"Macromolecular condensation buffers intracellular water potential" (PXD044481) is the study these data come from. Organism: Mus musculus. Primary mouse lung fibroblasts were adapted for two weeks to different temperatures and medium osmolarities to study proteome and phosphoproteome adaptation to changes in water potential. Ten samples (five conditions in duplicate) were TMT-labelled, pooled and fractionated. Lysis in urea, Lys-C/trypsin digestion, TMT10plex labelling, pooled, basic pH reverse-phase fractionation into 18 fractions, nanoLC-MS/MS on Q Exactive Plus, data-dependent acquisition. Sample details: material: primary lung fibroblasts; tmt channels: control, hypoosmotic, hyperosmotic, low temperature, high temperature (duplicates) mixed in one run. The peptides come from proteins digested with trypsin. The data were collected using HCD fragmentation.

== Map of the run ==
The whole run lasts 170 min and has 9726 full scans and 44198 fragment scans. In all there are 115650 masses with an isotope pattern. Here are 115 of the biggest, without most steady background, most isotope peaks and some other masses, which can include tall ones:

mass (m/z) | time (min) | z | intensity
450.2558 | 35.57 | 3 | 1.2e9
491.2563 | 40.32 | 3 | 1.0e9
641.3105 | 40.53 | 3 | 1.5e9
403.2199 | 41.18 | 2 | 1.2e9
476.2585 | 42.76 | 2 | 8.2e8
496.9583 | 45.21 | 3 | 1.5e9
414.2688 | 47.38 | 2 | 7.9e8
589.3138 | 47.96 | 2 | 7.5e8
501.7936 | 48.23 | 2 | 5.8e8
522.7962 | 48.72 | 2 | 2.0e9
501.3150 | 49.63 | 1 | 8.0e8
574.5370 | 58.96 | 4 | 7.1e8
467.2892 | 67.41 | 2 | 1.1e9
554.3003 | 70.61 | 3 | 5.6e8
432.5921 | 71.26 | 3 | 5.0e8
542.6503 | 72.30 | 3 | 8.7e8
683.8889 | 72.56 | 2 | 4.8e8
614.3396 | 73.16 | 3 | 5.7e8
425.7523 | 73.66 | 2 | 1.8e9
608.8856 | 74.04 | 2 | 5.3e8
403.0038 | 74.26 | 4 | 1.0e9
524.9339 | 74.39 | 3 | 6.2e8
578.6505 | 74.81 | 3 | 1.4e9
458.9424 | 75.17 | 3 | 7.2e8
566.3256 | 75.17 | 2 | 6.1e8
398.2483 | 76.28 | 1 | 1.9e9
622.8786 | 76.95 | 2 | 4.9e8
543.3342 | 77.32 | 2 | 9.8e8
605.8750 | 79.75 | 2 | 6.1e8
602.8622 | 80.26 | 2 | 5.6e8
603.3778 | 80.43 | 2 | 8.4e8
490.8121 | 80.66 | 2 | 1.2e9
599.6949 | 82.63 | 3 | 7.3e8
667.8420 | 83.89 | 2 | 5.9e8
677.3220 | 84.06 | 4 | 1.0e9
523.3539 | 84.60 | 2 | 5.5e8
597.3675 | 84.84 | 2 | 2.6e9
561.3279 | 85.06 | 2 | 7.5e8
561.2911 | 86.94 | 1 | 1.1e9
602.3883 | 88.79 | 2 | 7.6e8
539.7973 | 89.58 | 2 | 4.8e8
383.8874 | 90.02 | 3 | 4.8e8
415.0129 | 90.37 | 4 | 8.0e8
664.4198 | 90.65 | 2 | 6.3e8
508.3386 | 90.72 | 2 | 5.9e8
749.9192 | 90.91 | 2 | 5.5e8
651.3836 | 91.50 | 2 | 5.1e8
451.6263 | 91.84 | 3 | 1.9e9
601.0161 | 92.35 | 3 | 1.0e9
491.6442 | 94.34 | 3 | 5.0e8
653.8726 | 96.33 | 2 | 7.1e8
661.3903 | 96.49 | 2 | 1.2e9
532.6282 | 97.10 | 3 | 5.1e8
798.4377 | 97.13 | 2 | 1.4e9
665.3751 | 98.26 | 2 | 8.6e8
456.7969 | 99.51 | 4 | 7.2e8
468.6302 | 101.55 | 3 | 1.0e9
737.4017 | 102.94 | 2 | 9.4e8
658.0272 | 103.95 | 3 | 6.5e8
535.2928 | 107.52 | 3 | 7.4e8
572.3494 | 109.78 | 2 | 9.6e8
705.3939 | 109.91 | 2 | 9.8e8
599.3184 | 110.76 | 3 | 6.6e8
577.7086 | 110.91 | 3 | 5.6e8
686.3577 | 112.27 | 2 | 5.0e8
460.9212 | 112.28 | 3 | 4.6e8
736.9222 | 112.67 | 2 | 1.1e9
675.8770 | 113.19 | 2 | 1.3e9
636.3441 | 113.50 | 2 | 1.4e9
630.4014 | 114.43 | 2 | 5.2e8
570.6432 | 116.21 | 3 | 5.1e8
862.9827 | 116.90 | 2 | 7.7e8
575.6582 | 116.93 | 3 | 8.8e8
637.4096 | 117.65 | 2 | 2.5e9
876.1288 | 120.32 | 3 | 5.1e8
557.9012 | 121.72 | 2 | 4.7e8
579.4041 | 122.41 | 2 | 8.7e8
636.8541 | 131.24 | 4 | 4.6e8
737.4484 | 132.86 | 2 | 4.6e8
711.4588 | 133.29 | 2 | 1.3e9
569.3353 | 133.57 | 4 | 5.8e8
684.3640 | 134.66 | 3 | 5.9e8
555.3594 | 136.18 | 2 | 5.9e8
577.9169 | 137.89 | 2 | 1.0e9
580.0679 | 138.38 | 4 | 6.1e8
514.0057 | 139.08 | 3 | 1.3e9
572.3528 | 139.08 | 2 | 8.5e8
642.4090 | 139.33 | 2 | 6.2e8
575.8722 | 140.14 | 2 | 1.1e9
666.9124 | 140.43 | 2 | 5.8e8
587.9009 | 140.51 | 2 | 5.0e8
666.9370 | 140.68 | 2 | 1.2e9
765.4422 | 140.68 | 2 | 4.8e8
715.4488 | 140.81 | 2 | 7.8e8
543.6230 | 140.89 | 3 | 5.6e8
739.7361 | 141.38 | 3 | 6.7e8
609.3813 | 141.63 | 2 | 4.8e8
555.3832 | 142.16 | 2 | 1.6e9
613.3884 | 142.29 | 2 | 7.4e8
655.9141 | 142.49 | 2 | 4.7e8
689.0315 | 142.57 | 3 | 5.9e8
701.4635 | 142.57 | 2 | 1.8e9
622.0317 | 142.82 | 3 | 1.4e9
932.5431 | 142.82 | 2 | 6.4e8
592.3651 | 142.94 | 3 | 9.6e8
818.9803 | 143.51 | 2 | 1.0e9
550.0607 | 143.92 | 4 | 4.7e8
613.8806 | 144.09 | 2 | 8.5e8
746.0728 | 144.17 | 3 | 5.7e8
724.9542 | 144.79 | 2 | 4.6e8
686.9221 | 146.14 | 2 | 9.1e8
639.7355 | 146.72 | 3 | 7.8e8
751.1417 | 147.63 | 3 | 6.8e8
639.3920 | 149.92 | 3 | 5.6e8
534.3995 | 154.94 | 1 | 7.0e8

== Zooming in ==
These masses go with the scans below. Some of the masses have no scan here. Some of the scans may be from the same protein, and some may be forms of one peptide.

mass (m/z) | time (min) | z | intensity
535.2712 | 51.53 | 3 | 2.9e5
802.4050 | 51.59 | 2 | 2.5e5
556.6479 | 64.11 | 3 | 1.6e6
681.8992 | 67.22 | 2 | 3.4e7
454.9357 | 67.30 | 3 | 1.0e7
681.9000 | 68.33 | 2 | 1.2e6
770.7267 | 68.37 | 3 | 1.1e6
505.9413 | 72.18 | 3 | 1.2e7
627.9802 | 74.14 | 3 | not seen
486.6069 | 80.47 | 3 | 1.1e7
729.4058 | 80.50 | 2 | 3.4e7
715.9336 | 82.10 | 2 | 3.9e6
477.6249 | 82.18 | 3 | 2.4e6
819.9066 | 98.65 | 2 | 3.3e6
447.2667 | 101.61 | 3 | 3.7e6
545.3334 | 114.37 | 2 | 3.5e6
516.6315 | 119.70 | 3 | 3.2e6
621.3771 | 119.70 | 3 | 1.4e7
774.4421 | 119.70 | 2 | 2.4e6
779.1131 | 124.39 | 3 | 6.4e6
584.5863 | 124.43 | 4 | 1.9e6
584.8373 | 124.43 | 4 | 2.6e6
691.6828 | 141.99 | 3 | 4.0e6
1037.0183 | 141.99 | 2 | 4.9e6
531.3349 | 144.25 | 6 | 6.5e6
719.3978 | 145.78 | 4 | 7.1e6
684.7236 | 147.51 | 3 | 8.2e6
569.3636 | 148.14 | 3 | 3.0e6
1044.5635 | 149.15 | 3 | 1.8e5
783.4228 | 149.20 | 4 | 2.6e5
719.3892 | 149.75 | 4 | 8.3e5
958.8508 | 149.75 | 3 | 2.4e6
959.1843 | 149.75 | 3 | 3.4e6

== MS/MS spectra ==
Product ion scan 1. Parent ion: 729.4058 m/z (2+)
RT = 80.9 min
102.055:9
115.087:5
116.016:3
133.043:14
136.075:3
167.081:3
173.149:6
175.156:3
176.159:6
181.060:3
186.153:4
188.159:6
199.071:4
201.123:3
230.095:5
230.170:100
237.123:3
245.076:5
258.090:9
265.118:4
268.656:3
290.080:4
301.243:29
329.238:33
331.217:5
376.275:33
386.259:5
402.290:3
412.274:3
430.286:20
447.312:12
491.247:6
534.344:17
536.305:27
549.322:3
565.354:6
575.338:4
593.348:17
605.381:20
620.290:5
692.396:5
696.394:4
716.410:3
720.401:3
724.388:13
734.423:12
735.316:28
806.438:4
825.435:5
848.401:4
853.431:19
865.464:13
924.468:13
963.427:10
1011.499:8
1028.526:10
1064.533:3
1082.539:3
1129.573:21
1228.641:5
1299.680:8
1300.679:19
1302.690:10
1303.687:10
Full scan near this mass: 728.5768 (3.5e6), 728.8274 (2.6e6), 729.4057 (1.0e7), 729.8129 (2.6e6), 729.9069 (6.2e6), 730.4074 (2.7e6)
First choice: (tmt)-VTYMEASAK(tmt) 99%
Source protein: Ras-related protein R-Ras2 (Rras2, P62071)
Ion assignments:
102.055,immonium E
136.075,immonium Y
230.170,tag ion
237.123,int TY-28
265.118,int TY
301.243,a1
329.238,b1
376.275,y1
402.290,a2
412.274,b2-18
430.286,b2
447.312,y2
534.344,y3
565.354,a3
575.338,b3-18
593.348,b3
605.381,y4
696.394,a4
716.410,y5-18
720.401,prec-18(2+)
724.388,b4
734.423,y5
825.435,a5
853.431,b5
865.464,y6
924.468,b6
1011.499,b7
1028.526,y7
1064.533,b8-18
1082.539,b8
1129.573,y8

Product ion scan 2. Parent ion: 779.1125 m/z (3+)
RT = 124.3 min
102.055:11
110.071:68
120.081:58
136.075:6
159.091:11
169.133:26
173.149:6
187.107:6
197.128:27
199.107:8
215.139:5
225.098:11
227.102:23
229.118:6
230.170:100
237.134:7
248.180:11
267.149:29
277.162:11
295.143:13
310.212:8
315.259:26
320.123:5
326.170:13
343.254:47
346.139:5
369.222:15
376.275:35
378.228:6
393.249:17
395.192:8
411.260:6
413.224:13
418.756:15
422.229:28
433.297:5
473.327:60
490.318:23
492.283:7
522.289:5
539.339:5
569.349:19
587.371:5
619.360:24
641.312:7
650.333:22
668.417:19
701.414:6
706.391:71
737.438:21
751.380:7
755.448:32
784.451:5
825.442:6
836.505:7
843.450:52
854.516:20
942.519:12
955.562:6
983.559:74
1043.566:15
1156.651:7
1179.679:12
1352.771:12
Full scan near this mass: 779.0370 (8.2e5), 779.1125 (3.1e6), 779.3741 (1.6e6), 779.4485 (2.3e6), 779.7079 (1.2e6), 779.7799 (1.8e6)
First choice: (tmt)-LPEVSVEPVLTVHSENK(tmt) 99%
Source protein: Pinin (Pnn, O35691)
Ion assignments:
102.055,immonium E
110.071,immonium H
169.133,int PV-28
187.107,int VS
197.128,int PV
199.107,int PE-28
215.139,int LT
225.098,int HS
227.102,int PE
229.118,int EV
230.170,tag ion
237.134,int VH
310.212,int PVL
315.259,a1
326.170,int PEV
343.254,b1
376.275,y1
411.260,int PVLT
413.224,y5-18(2+)
422.229,y5(2+)
490.318,y2
522.289,y7(2+)
569.349,b3
619.360,y3
641.312,int PEVSVE
668.417,b4
706.391,y4
737.438,b5-18
755.448,b5
825.442,y5-18
836.505,b6-18
843.450,y5
854.516,b6
942.519,y6
955.562,a7
983.559,b7
1043.566,y7
1156.651,y8
1179.679,b9
1352.771,y10

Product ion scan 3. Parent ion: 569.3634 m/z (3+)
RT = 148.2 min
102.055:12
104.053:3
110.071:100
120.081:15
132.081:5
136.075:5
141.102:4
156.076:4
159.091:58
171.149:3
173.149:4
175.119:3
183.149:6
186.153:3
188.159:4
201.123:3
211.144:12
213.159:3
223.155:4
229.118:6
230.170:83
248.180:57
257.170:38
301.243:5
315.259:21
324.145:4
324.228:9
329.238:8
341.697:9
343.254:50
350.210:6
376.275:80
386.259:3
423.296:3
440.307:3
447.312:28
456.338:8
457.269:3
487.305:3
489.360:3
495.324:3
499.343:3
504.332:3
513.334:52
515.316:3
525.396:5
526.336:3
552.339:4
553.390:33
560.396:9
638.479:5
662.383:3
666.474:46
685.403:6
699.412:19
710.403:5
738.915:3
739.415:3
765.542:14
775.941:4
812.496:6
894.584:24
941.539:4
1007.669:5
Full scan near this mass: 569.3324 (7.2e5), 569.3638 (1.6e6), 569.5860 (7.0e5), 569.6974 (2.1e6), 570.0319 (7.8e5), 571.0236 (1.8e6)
First choice: (tmt)-IPLLVELWHK(tmt) 99%
Source protein: Centrosomal protein of 120 kDa (Cep120, Q7TSG1)
Ion assignments:
102.055,immonium E
110.071,immonium H
159.091,immonium W
183.149,int PL-28
201.123,int VE-28
211.144,int PL
213.159,int LV
229.118,int VE
230.170,tag ion
257.170,y2(2+)
315.259,a1
324.145,int WH
324.228,int PLL
341.697,y3-17(2+)
343.254,b1
350.210,y3(2+)
376.275,y1
423.296,int PLLV
440.307,b2
495.324,y2-18
513.334,y2
525.396,a3
552.339,int PLLVE
553.390,b3
638.479,a4
666.474,b4
699.412,y3
765.542,b5
812.496,y4
894.584,b6
941.539,y5
1007.669,b7

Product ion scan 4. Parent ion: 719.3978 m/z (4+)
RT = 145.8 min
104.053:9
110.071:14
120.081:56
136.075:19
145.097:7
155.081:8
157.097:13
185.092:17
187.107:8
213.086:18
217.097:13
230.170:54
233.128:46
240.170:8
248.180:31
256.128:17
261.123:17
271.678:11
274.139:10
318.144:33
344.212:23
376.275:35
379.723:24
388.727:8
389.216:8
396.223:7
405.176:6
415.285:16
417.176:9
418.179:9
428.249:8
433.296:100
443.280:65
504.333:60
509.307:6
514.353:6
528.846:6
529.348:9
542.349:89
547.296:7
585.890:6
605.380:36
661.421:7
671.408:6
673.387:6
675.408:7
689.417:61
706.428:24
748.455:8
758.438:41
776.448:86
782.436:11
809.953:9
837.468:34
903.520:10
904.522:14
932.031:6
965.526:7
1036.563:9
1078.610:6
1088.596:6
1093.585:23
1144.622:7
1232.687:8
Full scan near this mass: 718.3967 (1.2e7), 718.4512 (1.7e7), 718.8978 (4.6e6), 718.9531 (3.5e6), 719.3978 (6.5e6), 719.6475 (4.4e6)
First choice: (tmt)-NVVFSPYGVSSVLAM(ox)LQMTTAGK(tmt) 90%
Source protein: Plasminogen activator inhibitor 1 (Serpine1, P22777)
Ion assignments:
104.053,immonium M
120.081,immonium F
136.075,immonium Y
157.097,int GV
185.092,int SP
187.107,int VS
230.170,tag ion
233.128,int PY-28
256.128,int VSS-18
261.123,int PY
274.139,int VSS
318.144,int PYG
344.212,b1
376.275,y1
405.176,int SPYG
415.285,a2
433.296,y2
443.280,b2
504.333,y3
514.353,a3
542.349,b3
605.380,y4
661.421,a4
671.408,b4-18
689.417,b4
706.428,y5
748.455,a5
758.438,b5-18
776.448,b5
837.468,y6
965.526,y7
1036.563,b7
1078.610,y8
1093.585,b8
1232.687,y10-64

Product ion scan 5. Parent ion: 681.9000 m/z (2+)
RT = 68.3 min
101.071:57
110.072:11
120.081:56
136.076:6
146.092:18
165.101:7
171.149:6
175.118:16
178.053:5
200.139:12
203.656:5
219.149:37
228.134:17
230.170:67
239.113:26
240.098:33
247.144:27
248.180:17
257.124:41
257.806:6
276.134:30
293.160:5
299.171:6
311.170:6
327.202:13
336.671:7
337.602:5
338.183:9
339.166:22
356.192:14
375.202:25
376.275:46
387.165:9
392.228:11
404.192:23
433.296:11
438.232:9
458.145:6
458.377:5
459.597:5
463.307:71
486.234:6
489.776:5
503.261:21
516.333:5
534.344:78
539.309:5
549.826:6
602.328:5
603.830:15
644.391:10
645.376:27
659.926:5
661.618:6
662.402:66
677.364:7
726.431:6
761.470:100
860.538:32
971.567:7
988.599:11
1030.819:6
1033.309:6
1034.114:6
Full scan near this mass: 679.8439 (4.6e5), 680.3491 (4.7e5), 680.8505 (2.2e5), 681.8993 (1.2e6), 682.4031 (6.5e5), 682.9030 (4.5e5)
First choice: VFQQVVQASK(tmt) 99%
Source protein: Plasminogen activator inhibitor 1 (Serpine1, P22777)
Ion assignments:
101.071,immonium Q
120.081,immonium F
200.139,int QV-28
219.149,a2
228.134,int QV
230.170,tag ion
247.144,b2
257.124,int QQ
276.134,int FQ
299.171,int VQA
327.202,int QVV
356.192,int QQV
375.202,b3
376.275,y1
404.192,int FQQ
463.307,y2
486.234,b4-17
503.261,b4
516.333,y3-18
534.344,y3
549.826,y8-18(2+)
602.328,b5
644.391,y4-18
645.376,y4-17
662.402,y4
761.470,y5
860.538,y6
971.567,y7-17
988.599,y7

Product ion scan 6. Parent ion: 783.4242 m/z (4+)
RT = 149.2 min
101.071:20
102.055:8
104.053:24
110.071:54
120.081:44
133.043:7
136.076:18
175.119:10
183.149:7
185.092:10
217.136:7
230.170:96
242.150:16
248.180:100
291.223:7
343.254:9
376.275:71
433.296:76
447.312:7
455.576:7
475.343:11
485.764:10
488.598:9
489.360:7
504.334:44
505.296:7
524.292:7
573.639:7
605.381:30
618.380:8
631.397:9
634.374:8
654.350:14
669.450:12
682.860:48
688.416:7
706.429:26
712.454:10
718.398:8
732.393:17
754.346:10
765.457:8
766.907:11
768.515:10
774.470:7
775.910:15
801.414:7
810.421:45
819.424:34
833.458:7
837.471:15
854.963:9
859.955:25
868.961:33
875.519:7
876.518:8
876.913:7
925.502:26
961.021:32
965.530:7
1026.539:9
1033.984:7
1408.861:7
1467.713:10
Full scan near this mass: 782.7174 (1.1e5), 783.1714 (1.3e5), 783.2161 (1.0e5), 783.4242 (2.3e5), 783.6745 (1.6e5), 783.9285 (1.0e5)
First choice: (tmt)-DRNVVFSPYGVSSVLAMLQMTTAGK(tmt) as its M+1 isotope 99%
Source protein: Plasminogen activator inhibitor 1 (Serpine1, P22777)
Ion assignments:
101.071,immonium Q
104.053,immonium M
120.081,immonium F
136.076,immonium Y
185.092,int SP
230.170,tag ion
242.150,b2-18(2+)
376.275,y1
433.296,y2
504.334,y3
524.292,b7(2+)
605.381,y4
654.350,b9(2+)
682.860,b10(2+)
688.416,y5-18
706.429,y5
732.393,b11(2+)
766.907,b12-18(2+)
775.910,b12(2+)
810.421,b13-18(2+)
819.424,b13(2+)
837.471,y6
859.955,b14-18(2+)
868.961,b14(2+)
925.502,b15(2+)
961.021,b16(2+)
965.530,y7
1026.539,b17(2+)

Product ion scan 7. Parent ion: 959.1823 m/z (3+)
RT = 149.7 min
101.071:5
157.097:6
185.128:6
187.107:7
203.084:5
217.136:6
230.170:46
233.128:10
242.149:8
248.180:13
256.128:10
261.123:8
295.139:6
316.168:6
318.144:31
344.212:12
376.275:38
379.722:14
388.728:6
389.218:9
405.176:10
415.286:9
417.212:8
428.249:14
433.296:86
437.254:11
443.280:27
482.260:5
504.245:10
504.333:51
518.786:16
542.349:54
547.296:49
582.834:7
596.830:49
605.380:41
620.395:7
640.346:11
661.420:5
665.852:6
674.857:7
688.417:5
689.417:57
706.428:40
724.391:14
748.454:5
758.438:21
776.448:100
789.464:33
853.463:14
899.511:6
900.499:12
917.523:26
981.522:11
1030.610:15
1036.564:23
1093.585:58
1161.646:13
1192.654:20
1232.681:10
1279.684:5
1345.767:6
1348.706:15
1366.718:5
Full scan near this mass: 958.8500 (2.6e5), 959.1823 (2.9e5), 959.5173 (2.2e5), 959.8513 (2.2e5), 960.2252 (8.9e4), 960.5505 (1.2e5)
First choice: (tmt)-NVVFSPYGVSSVLAMLQM(ox)TTAGK(tmt) as its M+1 isotope 80% / (tmt)-NVVFSPYGVSSVLAMLQ(deam)M(ox)TTAGK(tmt) 10%
Source protein: Plasminogen activator inhibitor 1 (Serpine1, P22777)
Ion assignments for the leading candidate:
101.071,immonium Q
157.097,int GV
185.128,int LA
187.107,int VS
203.084,int AM
230.170,tag ion
233.128,int PY-28
242.149,int LQ
261.123,int PY
316.168,int LAM
318.144,int PYG
344.212,b1
376.275,y1
405.176,int SPYG
415.286,a2
417.212,int PYGV
433.296,y2
443.280,b2
482.260,y7-18(2+)
504.245,int PYGVS
504.333,y3
542.349,b3
605.380,y4
661.420,a4
688.417,y5-18
689.417,b4
706.428,y5
748.454,a5
758.438,b5-18
776.448,b5
789.464,y6-64
853.463,y6
917.523,y7-64
981.522,y7
1030.610,y8-64
1036.564,b7
1093.585,b8
1161.646,y9-64
1192.654,b9
1232.681,y10-64
1279.684,b10
1345.767,y11-64
1348.706,b11-18
1366.718,b11

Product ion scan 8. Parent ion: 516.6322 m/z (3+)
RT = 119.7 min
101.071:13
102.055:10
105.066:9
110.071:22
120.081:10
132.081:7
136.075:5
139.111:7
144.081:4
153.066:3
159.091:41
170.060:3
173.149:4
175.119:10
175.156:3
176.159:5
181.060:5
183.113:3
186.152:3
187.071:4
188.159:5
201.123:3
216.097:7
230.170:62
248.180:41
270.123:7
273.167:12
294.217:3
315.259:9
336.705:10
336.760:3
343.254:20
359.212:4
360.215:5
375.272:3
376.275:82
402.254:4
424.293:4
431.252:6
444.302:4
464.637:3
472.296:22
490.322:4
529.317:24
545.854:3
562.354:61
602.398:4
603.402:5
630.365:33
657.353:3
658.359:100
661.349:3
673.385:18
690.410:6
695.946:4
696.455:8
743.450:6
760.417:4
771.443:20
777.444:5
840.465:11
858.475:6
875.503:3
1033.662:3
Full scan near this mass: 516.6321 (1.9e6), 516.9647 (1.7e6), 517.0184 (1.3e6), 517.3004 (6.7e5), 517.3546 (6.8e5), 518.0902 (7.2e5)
First choice: (tmt)-LEGELSQWK(tmt) 99%
Source protein: Coiled-coil domain-containing protein 102A (Ccdc102a, Q3TMW1)
Ion assignments:
101.071,immonium Q
102.055,immonium E
159.091,immonium W
183.113,int LS-18
187.071,int EG
201.123,int LS
216.097,int SQ
230.170,tag ion
273.167,y2-17(2+)
315.259,a1
343.254,b1
376.275,y1
444.302,a2
472.296,b2
529.317,b3
562.354,y2
630.365,a4
658.359,b4
673.385,y3-17
690.410,y3
743.450,a5
760.417,y4-17
771.443,b5
777.444,y4
840.465,b6-18
858.475,b6

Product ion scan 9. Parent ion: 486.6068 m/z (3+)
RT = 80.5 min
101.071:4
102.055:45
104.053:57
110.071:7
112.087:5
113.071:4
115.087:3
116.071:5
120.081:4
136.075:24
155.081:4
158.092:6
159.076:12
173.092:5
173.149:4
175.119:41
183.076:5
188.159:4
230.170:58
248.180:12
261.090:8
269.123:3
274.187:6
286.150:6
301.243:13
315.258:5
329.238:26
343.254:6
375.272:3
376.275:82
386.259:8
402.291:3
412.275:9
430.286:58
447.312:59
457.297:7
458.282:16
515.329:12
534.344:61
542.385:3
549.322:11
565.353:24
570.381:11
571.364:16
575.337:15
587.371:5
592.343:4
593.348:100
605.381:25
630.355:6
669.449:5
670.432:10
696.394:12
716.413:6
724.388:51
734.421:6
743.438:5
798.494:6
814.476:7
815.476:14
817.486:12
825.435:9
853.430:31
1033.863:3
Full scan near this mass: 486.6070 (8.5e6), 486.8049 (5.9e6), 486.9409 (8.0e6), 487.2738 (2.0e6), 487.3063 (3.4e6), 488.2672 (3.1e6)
The same neutral mass as scan 1, in a different charge state and at about the same time. The peaks in common include scan 1's b3, b4, b5, y1, y2, y3, y4 and y5.
First choice: (tmt)-VTYMEASAK(tmt) 99%
Source protein: Ras-related protein R-Ras2 (Rras2, P62071)
Ion assignments:
102.055,immonium E
104.053,immonium M
136.075,immonium Y
159.076,int AS
230.170,tag ion
261.090,int ME
301.243,a1
329.238,b1
376.275,y1
402.291,a2
412.275,b2-18
430.286,b2
447.312,y2
534.344,y3
565.353,a3
575.337,b3-18
587.371,y4-18
593.348,b3
605.381,y4
696.394,a4
716.413,y5-18
724.388,b4
734.421,y5
825.435,a5
853.430,b5

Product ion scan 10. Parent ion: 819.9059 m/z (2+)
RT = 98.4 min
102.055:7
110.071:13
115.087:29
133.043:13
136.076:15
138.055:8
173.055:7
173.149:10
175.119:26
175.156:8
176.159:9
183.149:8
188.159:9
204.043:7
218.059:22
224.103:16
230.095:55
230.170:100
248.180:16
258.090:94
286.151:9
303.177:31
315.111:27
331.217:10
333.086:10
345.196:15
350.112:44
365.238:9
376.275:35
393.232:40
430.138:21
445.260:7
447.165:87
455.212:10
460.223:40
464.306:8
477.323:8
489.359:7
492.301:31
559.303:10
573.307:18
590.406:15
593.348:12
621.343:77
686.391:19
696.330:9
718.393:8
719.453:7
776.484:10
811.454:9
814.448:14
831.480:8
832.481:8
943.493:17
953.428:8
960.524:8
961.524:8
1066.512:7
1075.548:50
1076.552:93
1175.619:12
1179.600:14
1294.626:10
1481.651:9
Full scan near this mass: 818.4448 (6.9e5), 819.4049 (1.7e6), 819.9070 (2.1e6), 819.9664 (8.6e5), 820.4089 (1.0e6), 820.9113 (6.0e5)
First choice: (tmt)-DDLLQEYTEQR 90%
Source protein: Supervillin (Svil, Q8K4L3)
Ion assignments:
102.055,immonium E
136.076,immonium Y
175.119,y1
230.170,tag ion
286.151,y2-17
303.177,y2
345.196,b1
460.223,b2
573.307,b3
686.391,b4
696.330,y5
814.448,b5
943.493,b6
953.428,y7
1066.512,y8
1179.600,y9
1294.626,y10

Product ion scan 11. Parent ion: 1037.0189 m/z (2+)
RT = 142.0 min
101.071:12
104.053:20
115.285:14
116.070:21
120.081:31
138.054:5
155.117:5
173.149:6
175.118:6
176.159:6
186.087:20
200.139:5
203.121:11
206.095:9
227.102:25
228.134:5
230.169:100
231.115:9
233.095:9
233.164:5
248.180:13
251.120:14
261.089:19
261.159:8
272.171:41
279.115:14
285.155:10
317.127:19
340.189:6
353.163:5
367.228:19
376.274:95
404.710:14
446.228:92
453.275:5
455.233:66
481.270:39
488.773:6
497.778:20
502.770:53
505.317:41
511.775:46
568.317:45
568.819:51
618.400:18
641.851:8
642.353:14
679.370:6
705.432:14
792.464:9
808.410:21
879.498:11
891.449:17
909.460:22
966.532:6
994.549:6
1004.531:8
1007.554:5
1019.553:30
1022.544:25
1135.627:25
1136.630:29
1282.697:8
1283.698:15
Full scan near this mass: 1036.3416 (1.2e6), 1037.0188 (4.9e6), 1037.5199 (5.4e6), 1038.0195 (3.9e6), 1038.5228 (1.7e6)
First choice: (tmt)-HNPTETILFMGQVMEP 99%
Source protein: Plasminogen activator inhibitor 1 (Serpine1, P22777)
Ion assignments:
101.071,immonium Q
104.053,immonium M
116.070,y1
120.081,immonium F
227.102,y2-18
230.169,tag ion
285.155,int GQV
317.127,int MGQ
367.228,b1
453.275,a2
481.270,b2
568.317,b8(2+)
568.819,b8(2+)+i
641.851,b9(2+)
679.370,b4
808.410,b5
891.449,b6-18
909.460,b6
994.549,a7
1004.531,b7-18
1022.544,b7
1135.627,b8
1136.630,b8+i
1282.697,b9

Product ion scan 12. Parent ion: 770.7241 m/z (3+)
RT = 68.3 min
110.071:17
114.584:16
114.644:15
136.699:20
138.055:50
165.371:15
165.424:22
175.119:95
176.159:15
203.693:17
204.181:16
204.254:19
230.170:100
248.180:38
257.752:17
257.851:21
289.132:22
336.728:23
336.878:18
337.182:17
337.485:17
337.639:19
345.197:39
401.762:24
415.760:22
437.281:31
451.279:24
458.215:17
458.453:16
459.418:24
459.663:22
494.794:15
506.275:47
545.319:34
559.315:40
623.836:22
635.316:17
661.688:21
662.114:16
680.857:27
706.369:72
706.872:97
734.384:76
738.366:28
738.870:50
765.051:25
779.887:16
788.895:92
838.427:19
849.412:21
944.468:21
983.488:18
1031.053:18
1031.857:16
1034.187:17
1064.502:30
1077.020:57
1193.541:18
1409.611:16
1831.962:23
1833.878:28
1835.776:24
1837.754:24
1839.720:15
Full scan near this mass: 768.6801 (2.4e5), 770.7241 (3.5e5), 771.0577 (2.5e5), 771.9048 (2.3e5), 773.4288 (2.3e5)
First choice: (tmt)-DK(tmt)QASEENTDVETVMR 99%
Source protein: Supervillin (Svil, Q8K4L3)
Ion assignments:
175.119,y1
230.170,tag ion
289.132,y2-17
345.197,b1
415.760,b3(2+)
451.279,b4(2+)
494.794,b5(2+)
506.275,y4
559.315,b6(2+)
623.836,b7(2+)
635.316,y5
680.857,b8(2+)
734.384,y6
765.051,prec-17(3+)
779.887,b10-18(2+)
788.895,b10(2+)
838.427,b11(2+)
849.412,y7
944.468,b13-18(2+)
983.488,y15(2+)
1064.502,y9
1193.541,y10
1409.611,y12

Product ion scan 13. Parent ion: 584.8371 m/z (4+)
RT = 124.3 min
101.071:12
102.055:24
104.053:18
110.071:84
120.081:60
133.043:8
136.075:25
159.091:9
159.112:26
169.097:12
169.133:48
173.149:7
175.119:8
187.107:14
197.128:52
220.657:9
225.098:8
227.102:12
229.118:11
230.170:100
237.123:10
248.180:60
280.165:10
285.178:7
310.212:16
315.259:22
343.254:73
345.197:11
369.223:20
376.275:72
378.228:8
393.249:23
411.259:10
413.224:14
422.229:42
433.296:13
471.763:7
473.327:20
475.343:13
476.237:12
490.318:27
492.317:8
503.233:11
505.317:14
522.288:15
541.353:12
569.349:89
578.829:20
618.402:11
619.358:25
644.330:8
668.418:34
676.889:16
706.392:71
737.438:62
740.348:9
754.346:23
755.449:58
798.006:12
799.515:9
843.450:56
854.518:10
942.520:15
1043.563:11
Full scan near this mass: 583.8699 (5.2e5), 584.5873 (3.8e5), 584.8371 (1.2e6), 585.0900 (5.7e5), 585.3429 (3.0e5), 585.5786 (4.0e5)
First choice: (tmt)-LPEVSVEPVLTVHSENK(tmt) as its M+1 isotope 99%
Source protein: Pinin (Pnn, O35691)
Ion assignments:
102.055,immonium E
110.071,immonium H
159.112,int VS-28
169.097,int VS-18
169.133,int PV-28
187.107,int VS
197.128,int PV
225.098,int HS
227.102,int PE
229.118,int EV
230.170,tag ion
310.212,int PVL
315.259,a1
343.254,b1
376.275,y1
411.259,int PVLT
413.224,y5-18(2+)
422.229,y5(2+)
471.763,y6(2+)
490.318,y2
522.288,y7(2+)
541.353,a3
569.349,b3
578.829,y8(2+)
619.358,y3
668.418,b4
676.889,y10(2+)
706.392,y4
737.438,b5-18
755.449,b5
843.450,y5
854.518,b6
942.520,y6
1043.563,y7

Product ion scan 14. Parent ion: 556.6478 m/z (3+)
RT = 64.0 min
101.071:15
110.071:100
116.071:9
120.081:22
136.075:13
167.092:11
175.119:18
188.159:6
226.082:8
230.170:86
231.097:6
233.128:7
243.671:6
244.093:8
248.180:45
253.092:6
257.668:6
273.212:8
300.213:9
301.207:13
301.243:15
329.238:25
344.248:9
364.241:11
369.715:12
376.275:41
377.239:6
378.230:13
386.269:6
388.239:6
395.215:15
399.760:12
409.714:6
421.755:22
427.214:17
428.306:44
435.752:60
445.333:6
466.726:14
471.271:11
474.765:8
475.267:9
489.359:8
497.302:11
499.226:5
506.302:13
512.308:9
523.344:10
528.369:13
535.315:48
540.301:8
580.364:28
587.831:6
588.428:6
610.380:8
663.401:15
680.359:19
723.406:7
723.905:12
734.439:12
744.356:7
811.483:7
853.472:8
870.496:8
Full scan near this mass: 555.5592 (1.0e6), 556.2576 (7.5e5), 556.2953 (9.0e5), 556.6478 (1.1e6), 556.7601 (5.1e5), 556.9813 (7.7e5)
First choice: (tmt)-RQIQDAM(ox)GFK(tmt) 99%
Source protein: Plasminogen activator inhibitor 1 (Serpine1, P22777)
Ion assignments:
101.071,immonium Q
120.081,immonium F
230.170,tag ion
257.668,b2(2+)
376.275,y1
386.269,b1
435.752,b5(2+)
471.271,b6(2+)
497.302,b2-17
523.344,y2
535.315,prec-64(3+)
580.364,y3
610.380,b3-17
663.401,y4-64
734.439,y5-64
853.472,b5-17
870.496,b5

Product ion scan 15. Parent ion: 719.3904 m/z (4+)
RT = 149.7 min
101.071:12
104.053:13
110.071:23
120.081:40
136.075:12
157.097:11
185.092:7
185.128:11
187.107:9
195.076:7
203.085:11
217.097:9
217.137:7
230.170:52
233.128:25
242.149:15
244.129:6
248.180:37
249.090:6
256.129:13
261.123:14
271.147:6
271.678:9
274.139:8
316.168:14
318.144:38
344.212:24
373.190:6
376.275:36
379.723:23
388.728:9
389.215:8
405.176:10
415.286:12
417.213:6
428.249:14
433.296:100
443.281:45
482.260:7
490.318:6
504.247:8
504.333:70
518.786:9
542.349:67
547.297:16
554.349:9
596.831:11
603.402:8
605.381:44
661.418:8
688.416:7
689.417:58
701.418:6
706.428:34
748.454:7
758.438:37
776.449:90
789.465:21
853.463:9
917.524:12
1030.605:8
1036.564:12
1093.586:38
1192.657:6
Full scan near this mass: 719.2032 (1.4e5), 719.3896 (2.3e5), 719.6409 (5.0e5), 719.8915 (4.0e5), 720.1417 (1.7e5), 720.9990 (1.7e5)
The same precursor as scan 4, but 4 min later. A modification may sit on another residue here, which would move the fragments between the two sites. The peaks in common include scan 4's b5, b7, b8, y1, y2, y3, y4 and y5.
First choice: (tmt)-NVVFSPYGVSSVLAMLQM(ox)TTAGK(tmt) 90% / (tmt)-NVVFSPYGVSSVLAM(ox)LQMTTAGK(tmt) 5%
Source protein: Plasminogen activator inhibitor 1 (Serpine1, P22777)
Ion assignments for the leading candidate:
101.071,immonium Q
104.053,immonium M
120.081,immonium F
136.075,immonium Y
157.097,int GV
185.092,int SP
185.128,int LA
187.107,int VS
203.085,int AM
230.170,tag ion
233.128,int PY-28
242.149,int LQ
244.129,int GVS
249.090,int M(ox)T
256.129,int VSS-18
261.123,int PY
274.139,int VSS
316.168,int LAM
318.144,int PYG
344.212,b1
373.190,int MLQ
376.275,y1
405.176,int SPYG
415.286,a2
417.213,int PYGV
433.296,y2
443.281,b2
482.260,y7-18(2+)
504.247,int PYGVS
504.333,y3
542.349,b3
605.381,y4
661.418,a4
688.416,y5-18
689.417,b4
706.428,y5
748.454,a5
758.438,b5-18
776.449,b5
789.465,y6-64
853.463,y6
917.524,y7-64
1030.605,y8-64
1036.564,b7
1093.586,b8
1192.657,b9

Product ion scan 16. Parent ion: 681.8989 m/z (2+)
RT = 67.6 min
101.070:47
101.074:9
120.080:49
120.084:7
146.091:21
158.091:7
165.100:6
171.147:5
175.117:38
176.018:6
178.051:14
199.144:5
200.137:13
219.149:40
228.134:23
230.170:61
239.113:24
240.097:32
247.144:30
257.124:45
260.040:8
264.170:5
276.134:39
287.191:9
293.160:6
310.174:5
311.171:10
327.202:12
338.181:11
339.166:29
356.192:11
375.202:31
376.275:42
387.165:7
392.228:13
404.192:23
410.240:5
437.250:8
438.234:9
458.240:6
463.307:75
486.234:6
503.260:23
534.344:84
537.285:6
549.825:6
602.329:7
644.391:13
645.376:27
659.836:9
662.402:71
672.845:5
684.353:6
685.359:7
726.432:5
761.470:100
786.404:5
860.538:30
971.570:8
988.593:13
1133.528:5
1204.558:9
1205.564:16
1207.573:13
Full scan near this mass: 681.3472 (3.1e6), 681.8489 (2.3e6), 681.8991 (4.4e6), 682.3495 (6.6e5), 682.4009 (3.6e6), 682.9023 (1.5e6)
Same precursor as scan 5. Recurring here: scan 5's b5, y1, y2, y3, y4, y5, y6 and y7.
First choice: VFQQVVQASK(tmt) 99%
Source protein: Plasminogen activator inhibitor 1 (Serpine1, P22777)
Ion assignments:
101.070,immonium Q
120.080,immonium F
171.147,int VV-28
199.144,int VV
200.137,int QV-28
219.149,a2
228.134,int QV
230.170,tag ion
247.144,b2
257.124,int QQ
276.134,int FQ
327.202,int QVV
356.192,int QQV
375.202,b3
376.275,y1
404.192,int FQQ
463.307,y2
486.234,b4-17
503.260,b4
534.344,y3
549.825,y8-18(2+)
602.329,b5
644.391,y4-18
645.376,y4-17
662.402,y4
761.470,y5
860.538,y6
971.570,y7-17
988.593,y7

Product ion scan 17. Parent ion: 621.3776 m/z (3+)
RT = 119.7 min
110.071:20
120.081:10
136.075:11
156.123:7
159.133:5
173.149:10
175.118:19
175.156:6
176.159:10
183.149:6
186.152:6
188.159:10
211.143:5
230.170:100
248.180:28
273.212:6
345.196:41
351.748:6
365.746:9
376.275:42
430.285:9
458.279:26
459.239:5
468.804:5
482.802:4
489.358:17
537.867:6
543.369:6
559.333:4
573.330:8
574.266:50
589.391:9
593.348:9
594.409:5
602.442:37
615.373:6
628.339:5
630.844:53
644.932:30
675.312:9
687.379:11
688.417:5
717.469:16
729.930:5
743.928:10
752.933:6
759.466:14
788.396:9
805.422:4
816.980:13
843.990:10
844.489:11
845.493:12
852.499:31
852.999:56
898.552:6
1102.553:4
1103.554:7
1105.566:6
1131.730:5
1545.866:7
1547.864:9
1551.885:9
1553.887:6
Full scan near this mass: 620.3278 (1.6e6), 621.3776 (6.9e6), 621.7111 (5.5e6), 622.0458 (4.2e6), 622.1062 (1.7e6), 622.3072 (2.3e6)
First choice: (tmt)-DNDTLK(tmt)DLLK(tmt) 99%
Source protein: Golgi reassembly-stacking protein 2 (Gorasp2, Q99JX3)
Ion assignments:
230.170,tag ion
345.196,b1
376.275,y1
459.239,b2
489.358,y2
537.867,y5(2+)
573.330,b6(2+)
574.266,b3
594.409,y6(2+)
602.442,y3
615.373,prec-18(3+)
630.844,b7(2+)
644.932,y7(2+)
675.312,b4
687.379,b8(2+)
717.469,y4
743.928,b9(2+)
759.466,y9(2+)
788.396,b5

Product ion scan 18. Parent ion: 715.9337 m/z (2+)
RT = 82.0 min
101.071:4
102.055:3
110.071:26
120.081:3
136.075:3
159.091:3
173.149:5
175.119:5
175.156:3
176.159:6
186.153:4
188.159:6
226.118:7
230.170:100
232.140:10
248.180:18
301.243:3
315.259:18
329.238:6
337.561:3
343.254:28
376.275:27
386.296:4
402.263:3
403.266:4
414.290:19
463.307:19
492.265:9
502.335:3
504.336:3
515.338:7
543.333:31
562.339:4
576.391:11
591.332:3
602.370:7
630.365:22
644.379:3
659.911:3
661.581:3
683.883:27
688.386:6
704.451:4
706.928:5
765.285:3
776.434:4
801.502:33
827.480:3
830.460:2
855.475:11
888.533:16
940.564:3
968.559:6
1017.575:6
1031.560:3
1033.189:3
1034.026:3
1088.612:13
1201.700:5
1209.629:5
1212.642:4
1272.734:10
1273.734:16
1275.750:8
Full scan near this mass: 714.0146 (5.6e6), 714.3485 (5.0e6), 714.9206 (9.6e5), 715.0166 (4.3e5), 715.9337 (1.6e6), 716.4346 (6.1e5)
First choice: (tmt)-LAESPQLSK(tmt) 99%
Source protein: Coiled-coil domain-containing protein 102A (Ccdc102a, Q3TMW1)
Ion assignments:
101.071,immonium Q
102.055,immonium E
226.118,int PQ
230.170,tag ion
315.259,a1
343.254,b1
376.275,y1
386.296,a2
414.290,b2
463.307,y2
515.338,a3
543.333,b3
576.391,y3
602.370,a4
630.365,b4
704.451,y4
706.928,prec-18(2+)
801.502,y5
827.480,a6
855.475,b6
888.533,y6
940.564,a7
968.559,b7
1017.575,y7
1088.612,y8

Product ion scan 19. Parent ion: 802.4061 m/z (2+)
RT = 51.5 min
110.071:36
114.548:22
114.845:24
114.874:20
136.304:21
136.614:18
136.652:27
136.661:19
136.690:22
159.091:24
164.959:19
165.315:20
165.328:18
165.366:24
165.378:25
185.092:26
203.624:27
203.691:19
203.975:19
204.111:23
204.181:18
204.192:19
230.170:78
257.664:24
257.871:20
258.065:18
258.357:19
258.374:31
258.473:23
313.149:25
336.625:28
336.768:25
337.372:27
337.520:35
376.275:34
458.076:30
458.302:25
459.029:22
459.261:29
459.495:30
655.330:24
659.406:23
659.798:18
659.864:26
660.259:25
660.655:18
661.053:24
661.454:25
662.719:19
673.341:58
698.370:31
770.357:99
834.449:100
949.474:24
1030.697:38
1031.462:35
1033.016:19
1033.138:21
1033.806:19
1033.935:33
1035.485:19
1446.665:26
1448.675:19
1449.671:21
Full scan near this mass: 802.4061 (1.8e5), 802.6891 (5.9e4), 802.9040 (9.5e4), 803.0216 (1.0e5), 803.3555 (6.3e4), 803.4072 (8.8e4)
First choice: (ac)-AAAGWRDGSGQEK(tmt) 90%
Source protein: Ras-related protein R-Ras2 (Rras2, P62071)
Ion assignments:
159.091,immonium W
185.092,b2
230.170,tag ion
313.149,b4
376.275,y1
655.330,b6
770.357,b7
834.449,y6
949.474,y7

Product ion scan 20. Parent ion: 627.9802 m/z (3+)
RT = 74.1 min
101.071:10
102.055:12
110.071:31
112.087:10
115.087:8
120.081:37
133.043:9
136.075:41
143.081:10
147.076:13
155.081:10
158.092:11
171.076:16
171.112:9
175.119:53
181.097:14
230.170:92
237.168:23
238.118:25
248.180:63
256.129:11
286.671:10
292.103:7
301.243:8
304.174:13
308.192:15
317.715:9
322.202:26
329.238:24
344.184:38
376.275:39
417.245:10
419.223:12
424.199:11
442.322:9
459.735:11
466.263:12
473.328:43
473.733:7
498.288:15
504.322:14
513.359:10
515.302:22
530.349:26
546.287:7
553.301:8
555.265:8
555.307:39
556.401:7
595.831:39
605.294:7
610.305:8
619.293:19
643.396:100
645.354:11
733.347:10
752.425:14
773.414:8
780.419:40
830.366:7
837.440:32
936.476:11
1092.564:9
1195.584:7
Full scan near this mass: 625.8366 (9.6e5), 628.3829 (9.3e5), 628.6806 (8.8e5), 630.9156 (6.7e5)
First choice: (tmt)-ARDDC(cam)VYQVELER 99%
Source protein: Centrosomal protein of 120 kDa (Cep120, Q7TSG1)
Ion assignments:
101.071,immonium Q
102.055,immonium E
112.087,immonium R-17
133.043,immonium C(cam)
136.075,immonium Y
158.092,y1-17
175.119,y1
230.170,tag ion
286.671,b3(2+)
344.184,b4(2+)
417.245,y3
424.199,b5(2+)
459.735,y7-18(2+)
473.733,b6(2+)
546.287,y4
555.265,b7(2+)
555.307,b3-17
619.293,b8(2+)
645.354,y5
733.347,b10(2+)
773.414,y6
830.366,b5-17
936.476,y7
1195.584,y9

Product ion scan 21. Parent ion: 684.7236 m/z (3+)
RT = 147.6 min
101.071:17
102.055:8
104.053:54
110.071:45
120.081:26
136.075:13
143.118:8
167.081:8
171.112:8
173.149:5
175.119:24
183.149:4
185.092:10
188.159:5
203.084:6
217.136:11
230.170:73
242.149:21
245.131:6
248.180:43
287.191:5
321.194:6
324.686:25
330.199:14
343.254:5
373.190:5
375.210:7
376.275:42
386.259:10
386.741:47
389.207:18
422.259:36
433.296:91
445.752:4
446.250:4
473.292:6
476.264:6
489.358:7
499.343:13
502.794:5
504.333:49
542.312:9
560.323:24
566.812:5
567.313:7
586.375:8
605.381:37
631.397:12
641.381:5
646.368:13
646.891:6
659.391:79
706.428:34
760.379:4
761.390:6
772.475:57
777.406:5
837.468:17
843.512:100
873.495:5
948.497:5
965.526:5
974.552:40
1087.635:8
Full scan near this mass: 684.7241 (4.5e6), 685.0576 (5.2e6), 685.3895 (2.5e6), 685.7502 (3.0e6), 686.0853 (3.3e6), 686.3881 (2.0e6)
Relative to scan 15, this peptide measures about 822.38 Da lighter. Recurring here: that scan's y1, y2, y3, y4 and y5.
First choice: (tmt)-GVSSVLAMLQMTTAGK(tmt) 99%
Source protein: Plasminogen activator inhibitor 1 (Serpine1, P22777)
Ion assignments:
101.071,immonium Q
104.053,immonium M
203.084,int AM
217.136,int ML-28
230.170,tag ion
242.149,int LQ
245.131,int ML
287.191,b1
373.190,int MLQ
376.275,y1
386.259,b2
433.296,y2
473.292,b3
504.333,y3
542.312,b4-18
560.323,b4
605.381,y4
631.397,a5
641.381,b5-18
659.391,b5
706.428,y5
772.475,b6
837.468,y6
843.512,b7
948.497,y7-17
965.526,y7
974.552,b8
1087.635,b9

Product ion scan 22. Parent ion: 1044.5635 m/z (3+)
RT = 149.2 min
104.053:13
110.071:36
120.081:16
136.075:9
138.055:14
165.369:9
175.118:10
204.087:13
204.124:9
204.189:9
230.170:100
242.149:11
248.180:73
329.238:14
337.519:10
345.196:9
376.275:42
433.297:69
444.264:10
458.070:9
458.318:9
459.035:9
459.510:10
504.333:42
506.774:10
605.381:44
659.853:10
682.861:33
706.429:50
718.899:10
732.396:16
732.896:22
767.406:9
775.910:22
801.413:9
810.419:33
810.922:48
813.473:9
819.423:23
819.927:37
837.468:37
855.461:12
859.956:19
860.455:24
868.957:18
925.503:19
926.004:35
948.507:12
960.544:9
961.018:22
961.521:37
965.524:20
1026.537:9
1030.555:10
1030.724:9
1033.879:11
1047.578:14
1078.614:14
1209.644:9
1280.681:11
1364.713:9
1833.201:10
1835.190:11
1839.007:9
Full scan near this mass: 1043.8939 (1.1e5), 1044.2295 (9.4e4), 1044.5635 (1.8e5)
First choice: (tmt)-DRNVVFSPYGVSSVLAMLQMTTAGK(tmt) as its M+2 isotope 99%
Source protein: Plasminogen activator inhibitor 1 (Serpine1, P22777)
Ion assignments:
104.053,immonium M
120.081,immonium F
136.075,immonium Y
230.170,tag ion
242.149,b2-18(2+)
345.196,b1
376.275,y1
433.297,y2
504.333,y3
605.381,y4
682.861,b10(2+)
706.429,y5
732.396,b11(2+)
732.896,b11(2+)+i
775.910,b12(2+)
810.419,b13-18(2+)
810.922,b13-18(2+)+i
813.473,b5
819.423,b13(2+)
819.927,b13(2+)+i
837.468,y6
859.956,b14-18(2+)
860.455,b14-17(2+)
868.957,b14(2+)
925.503,b15(2+)
926.004,b15(2+)+i
948.507,y7-17
960.544,b6
961.018,b16(2+)
961.521,b16(2+)+i
965.524,y7
1026.537,b17(2+)
1030.555,b7-17
1047.578,b7
1078.614,y8
1209.644,y9
1280.681,y10
1364.713,b10

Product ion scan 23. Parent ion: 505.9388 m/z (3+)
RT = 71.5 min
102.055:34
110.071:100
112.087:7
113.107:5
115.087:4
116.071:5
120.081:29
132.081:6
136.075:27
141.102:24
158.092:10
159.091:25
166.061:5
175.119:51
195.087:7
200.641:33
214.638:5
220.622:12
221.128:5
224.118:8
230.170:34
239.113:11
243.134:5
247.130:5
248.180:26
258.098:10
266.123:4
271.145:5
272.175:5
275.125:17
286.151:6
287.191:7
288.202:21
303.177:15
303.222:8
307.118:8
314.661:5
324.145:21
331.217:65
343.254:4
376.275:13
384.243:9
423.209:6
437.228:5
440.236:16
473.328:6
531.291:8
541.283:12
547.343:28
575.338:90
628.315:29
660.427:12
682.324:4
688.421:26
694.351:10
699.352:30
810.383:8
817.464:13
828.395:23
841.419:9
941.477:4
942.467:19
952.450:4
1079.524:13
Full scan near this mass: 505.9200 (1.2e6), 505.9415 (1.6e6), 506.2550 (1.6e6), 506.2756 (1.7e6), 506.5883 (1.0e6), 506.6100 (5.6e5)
First choice: (tmt)-TPFLEASTHQR 90%
Source protein: Plasminogen activator inhibitor 1 (Serpine1, P22777)
Ion assignments:
102.055,immonium E
110.071,immonium H
112.087,immonium R-17
120.081,immonium F
158.092,y1-17
175.119,y1
220.622,y3(2+)
230.170,tag ion
239.113,int TH
243.134,int LE
266.123,int HQ
271.145,y4(2+)
286.151,y2-17
303.177,y2
303.222,a1
314.661,y5(2+)
331.217,b1
423.209,y3-17
440.236,y3
541.283,y4
547.343,a3
575.338,b3
628.315,y5
660.427,a4
682.324,y6-17
688.421,b4
699.352,y6
810.383,y7-18
817.464,b5
828.395,y7
941.477,y8

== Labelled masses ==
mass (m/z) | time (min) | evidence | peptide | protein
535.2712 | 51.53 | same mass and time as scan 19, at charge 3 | (ac)-AAAGWRDGSGQEK(tmt) | Rras2
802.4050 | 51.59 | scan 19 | (ac)-AAAGWRDGSGQEK(tmt) | Rras2
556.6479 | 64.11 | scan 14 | (tmt)-RQIQDAM(ox)GFK(tmt) | Serpine1
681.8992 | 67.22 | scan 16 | VFQQVVQASK(tmt) | Serpine1
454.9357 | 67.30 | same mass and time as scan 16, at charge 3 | VFQQVVQASK(tmt) | Serpine1
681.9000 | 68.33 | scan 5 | VFQQVVQASK(tmt) | Serpine1
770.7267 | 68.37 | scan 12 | (tmt)-DK(tmt)QASEENTDVETVMR | Svil
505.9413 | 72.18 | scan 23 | (tmt)-TPFLEASTHQR | Serpine1
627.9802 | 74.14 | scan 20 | (tmt)-ARDDC(cam)VYQVELER | Cep120
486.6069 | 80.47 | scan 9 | (tmt)-VTYMEASAK(tmt) | Rras2
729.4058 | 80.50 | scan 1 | (tmt)-VTYMEASAK(tmt) | Rras2
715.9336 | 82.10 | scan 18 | (tmt)-LAESPQLSK(tmt) | Ccdc102a
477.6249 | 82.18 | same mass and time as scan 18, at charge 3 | (tmt)-LAESPQLSK(tmt) | Ccdc102a
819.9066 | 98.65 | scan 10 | (tmt)-DDLLQEYTEQR | Svil
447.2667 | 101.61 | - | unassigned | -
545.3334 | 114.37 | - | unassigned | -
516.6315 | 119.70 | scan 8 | (tmt)-LEGELSQWK(tmt) | Ccdc102a
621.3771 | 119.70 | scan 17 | (tmt)-DNDTLK(tmt)DLLK(tmt) | Gorasp2
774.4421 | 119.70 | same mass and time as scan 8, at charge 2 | (tmt)-LEGELSQWK(tmt) | Ccdc102a
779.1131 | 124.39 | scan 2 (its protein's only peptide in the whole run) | (tmt)-LPEVSVEPVLTVHSENK(tmt) | Pnn (rests on one peptide)
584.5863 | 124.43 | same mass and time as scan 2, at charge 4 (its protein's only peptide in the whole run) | (tmt)-LPEVSVEPVLTVHSENK(tmt) | Pnn (rests on one peptide)
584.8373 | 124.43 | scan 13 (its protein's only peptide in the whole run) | (tmt)-LPEVSVEPVLTVHSENK(tmt) as its M+1 isotope | Pnn (rests on one peptide)
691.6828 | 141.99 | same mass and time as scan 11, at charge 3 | (tmt)-HNPTETILFMGQVMEP | Serpine1
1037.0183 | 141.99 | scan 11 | (tmt)-HNPTETILFMGQVMEP | Serpine1
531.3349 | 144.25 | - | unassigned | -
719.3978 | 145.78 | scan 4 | (tmt)-NVVFSPYGVSSVLAM(ox)LQMTTAGK(tmt) | Serpine1
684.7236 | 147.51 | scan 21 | (tmt)-GVSSVLAMLQMTTAGK(tmt) | Serpine1
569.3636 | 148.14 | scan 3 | (tmt)-IPLLVELWHK(tmt) | Cep120
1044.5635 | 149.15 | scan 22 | (tmt)-DRNVVFSPYGVSSVLAMLQMTTAGK(tmt) as its M+2 isotope | Serpine1
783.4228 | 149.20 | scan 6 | (tmt)-DRNVVFSPYGVSSVLAMLQMTTAGK(tmt) as its M+1 isotope | Serpine1
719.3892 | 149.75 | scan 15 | (tmt)-NVVFSPYGVSSVLAMLQM(ox)TTAGK(tmt) (site uncertain) | Serpine1
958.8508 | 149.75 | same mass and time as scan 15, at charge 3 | (tmt)-NVVFSPYGVSSVLAMLQM(ox)TTAGK(tmt) (site uncertain) | Serpine1
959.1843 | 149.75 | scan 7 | (tmt)-NVVFSPYGVSSVLAMLQM(ox)TTAGK(tmt) as its M+1 isotope (uncertain) | Serpine1

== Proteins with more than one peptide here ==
- Scans 1, 9 and 19: 2 peptides of Ras-related protein R-Ras2 (Rras2, P62071). These scans cover residues 2-14 and 151-159 of its 204 residues.
- Scans 3 and 20: 2 peptides of Centrosomal protein of 120 kDa (Cep120, Q7TSG1). These scans cover residues 531-540 and 761-773 of its 988 residues.
- Scans 4, 5, 6, 7, 11, 14, 15, 16, 21, 22 and 23: 7 peptides of Plasminogen activator inhibitor 1 (Serpine1, P22777). These scans cover residues 42-76, 79-88, 200-210 and 387-402 of its 402 residues.
- Scans 8 and 18: 2 peptides of Coiled-coil domain-containing protein 102A (Ccdc102a, Q3TMW1). These scans cover residues 9-17 and 282-290 of its 549 residues.
- Scans 10 and 12: 2 peptides of Supervillin (Svil, Q8K4L3). These scans cover residues 993-1008 and 1328-1338 of its 2170 residues.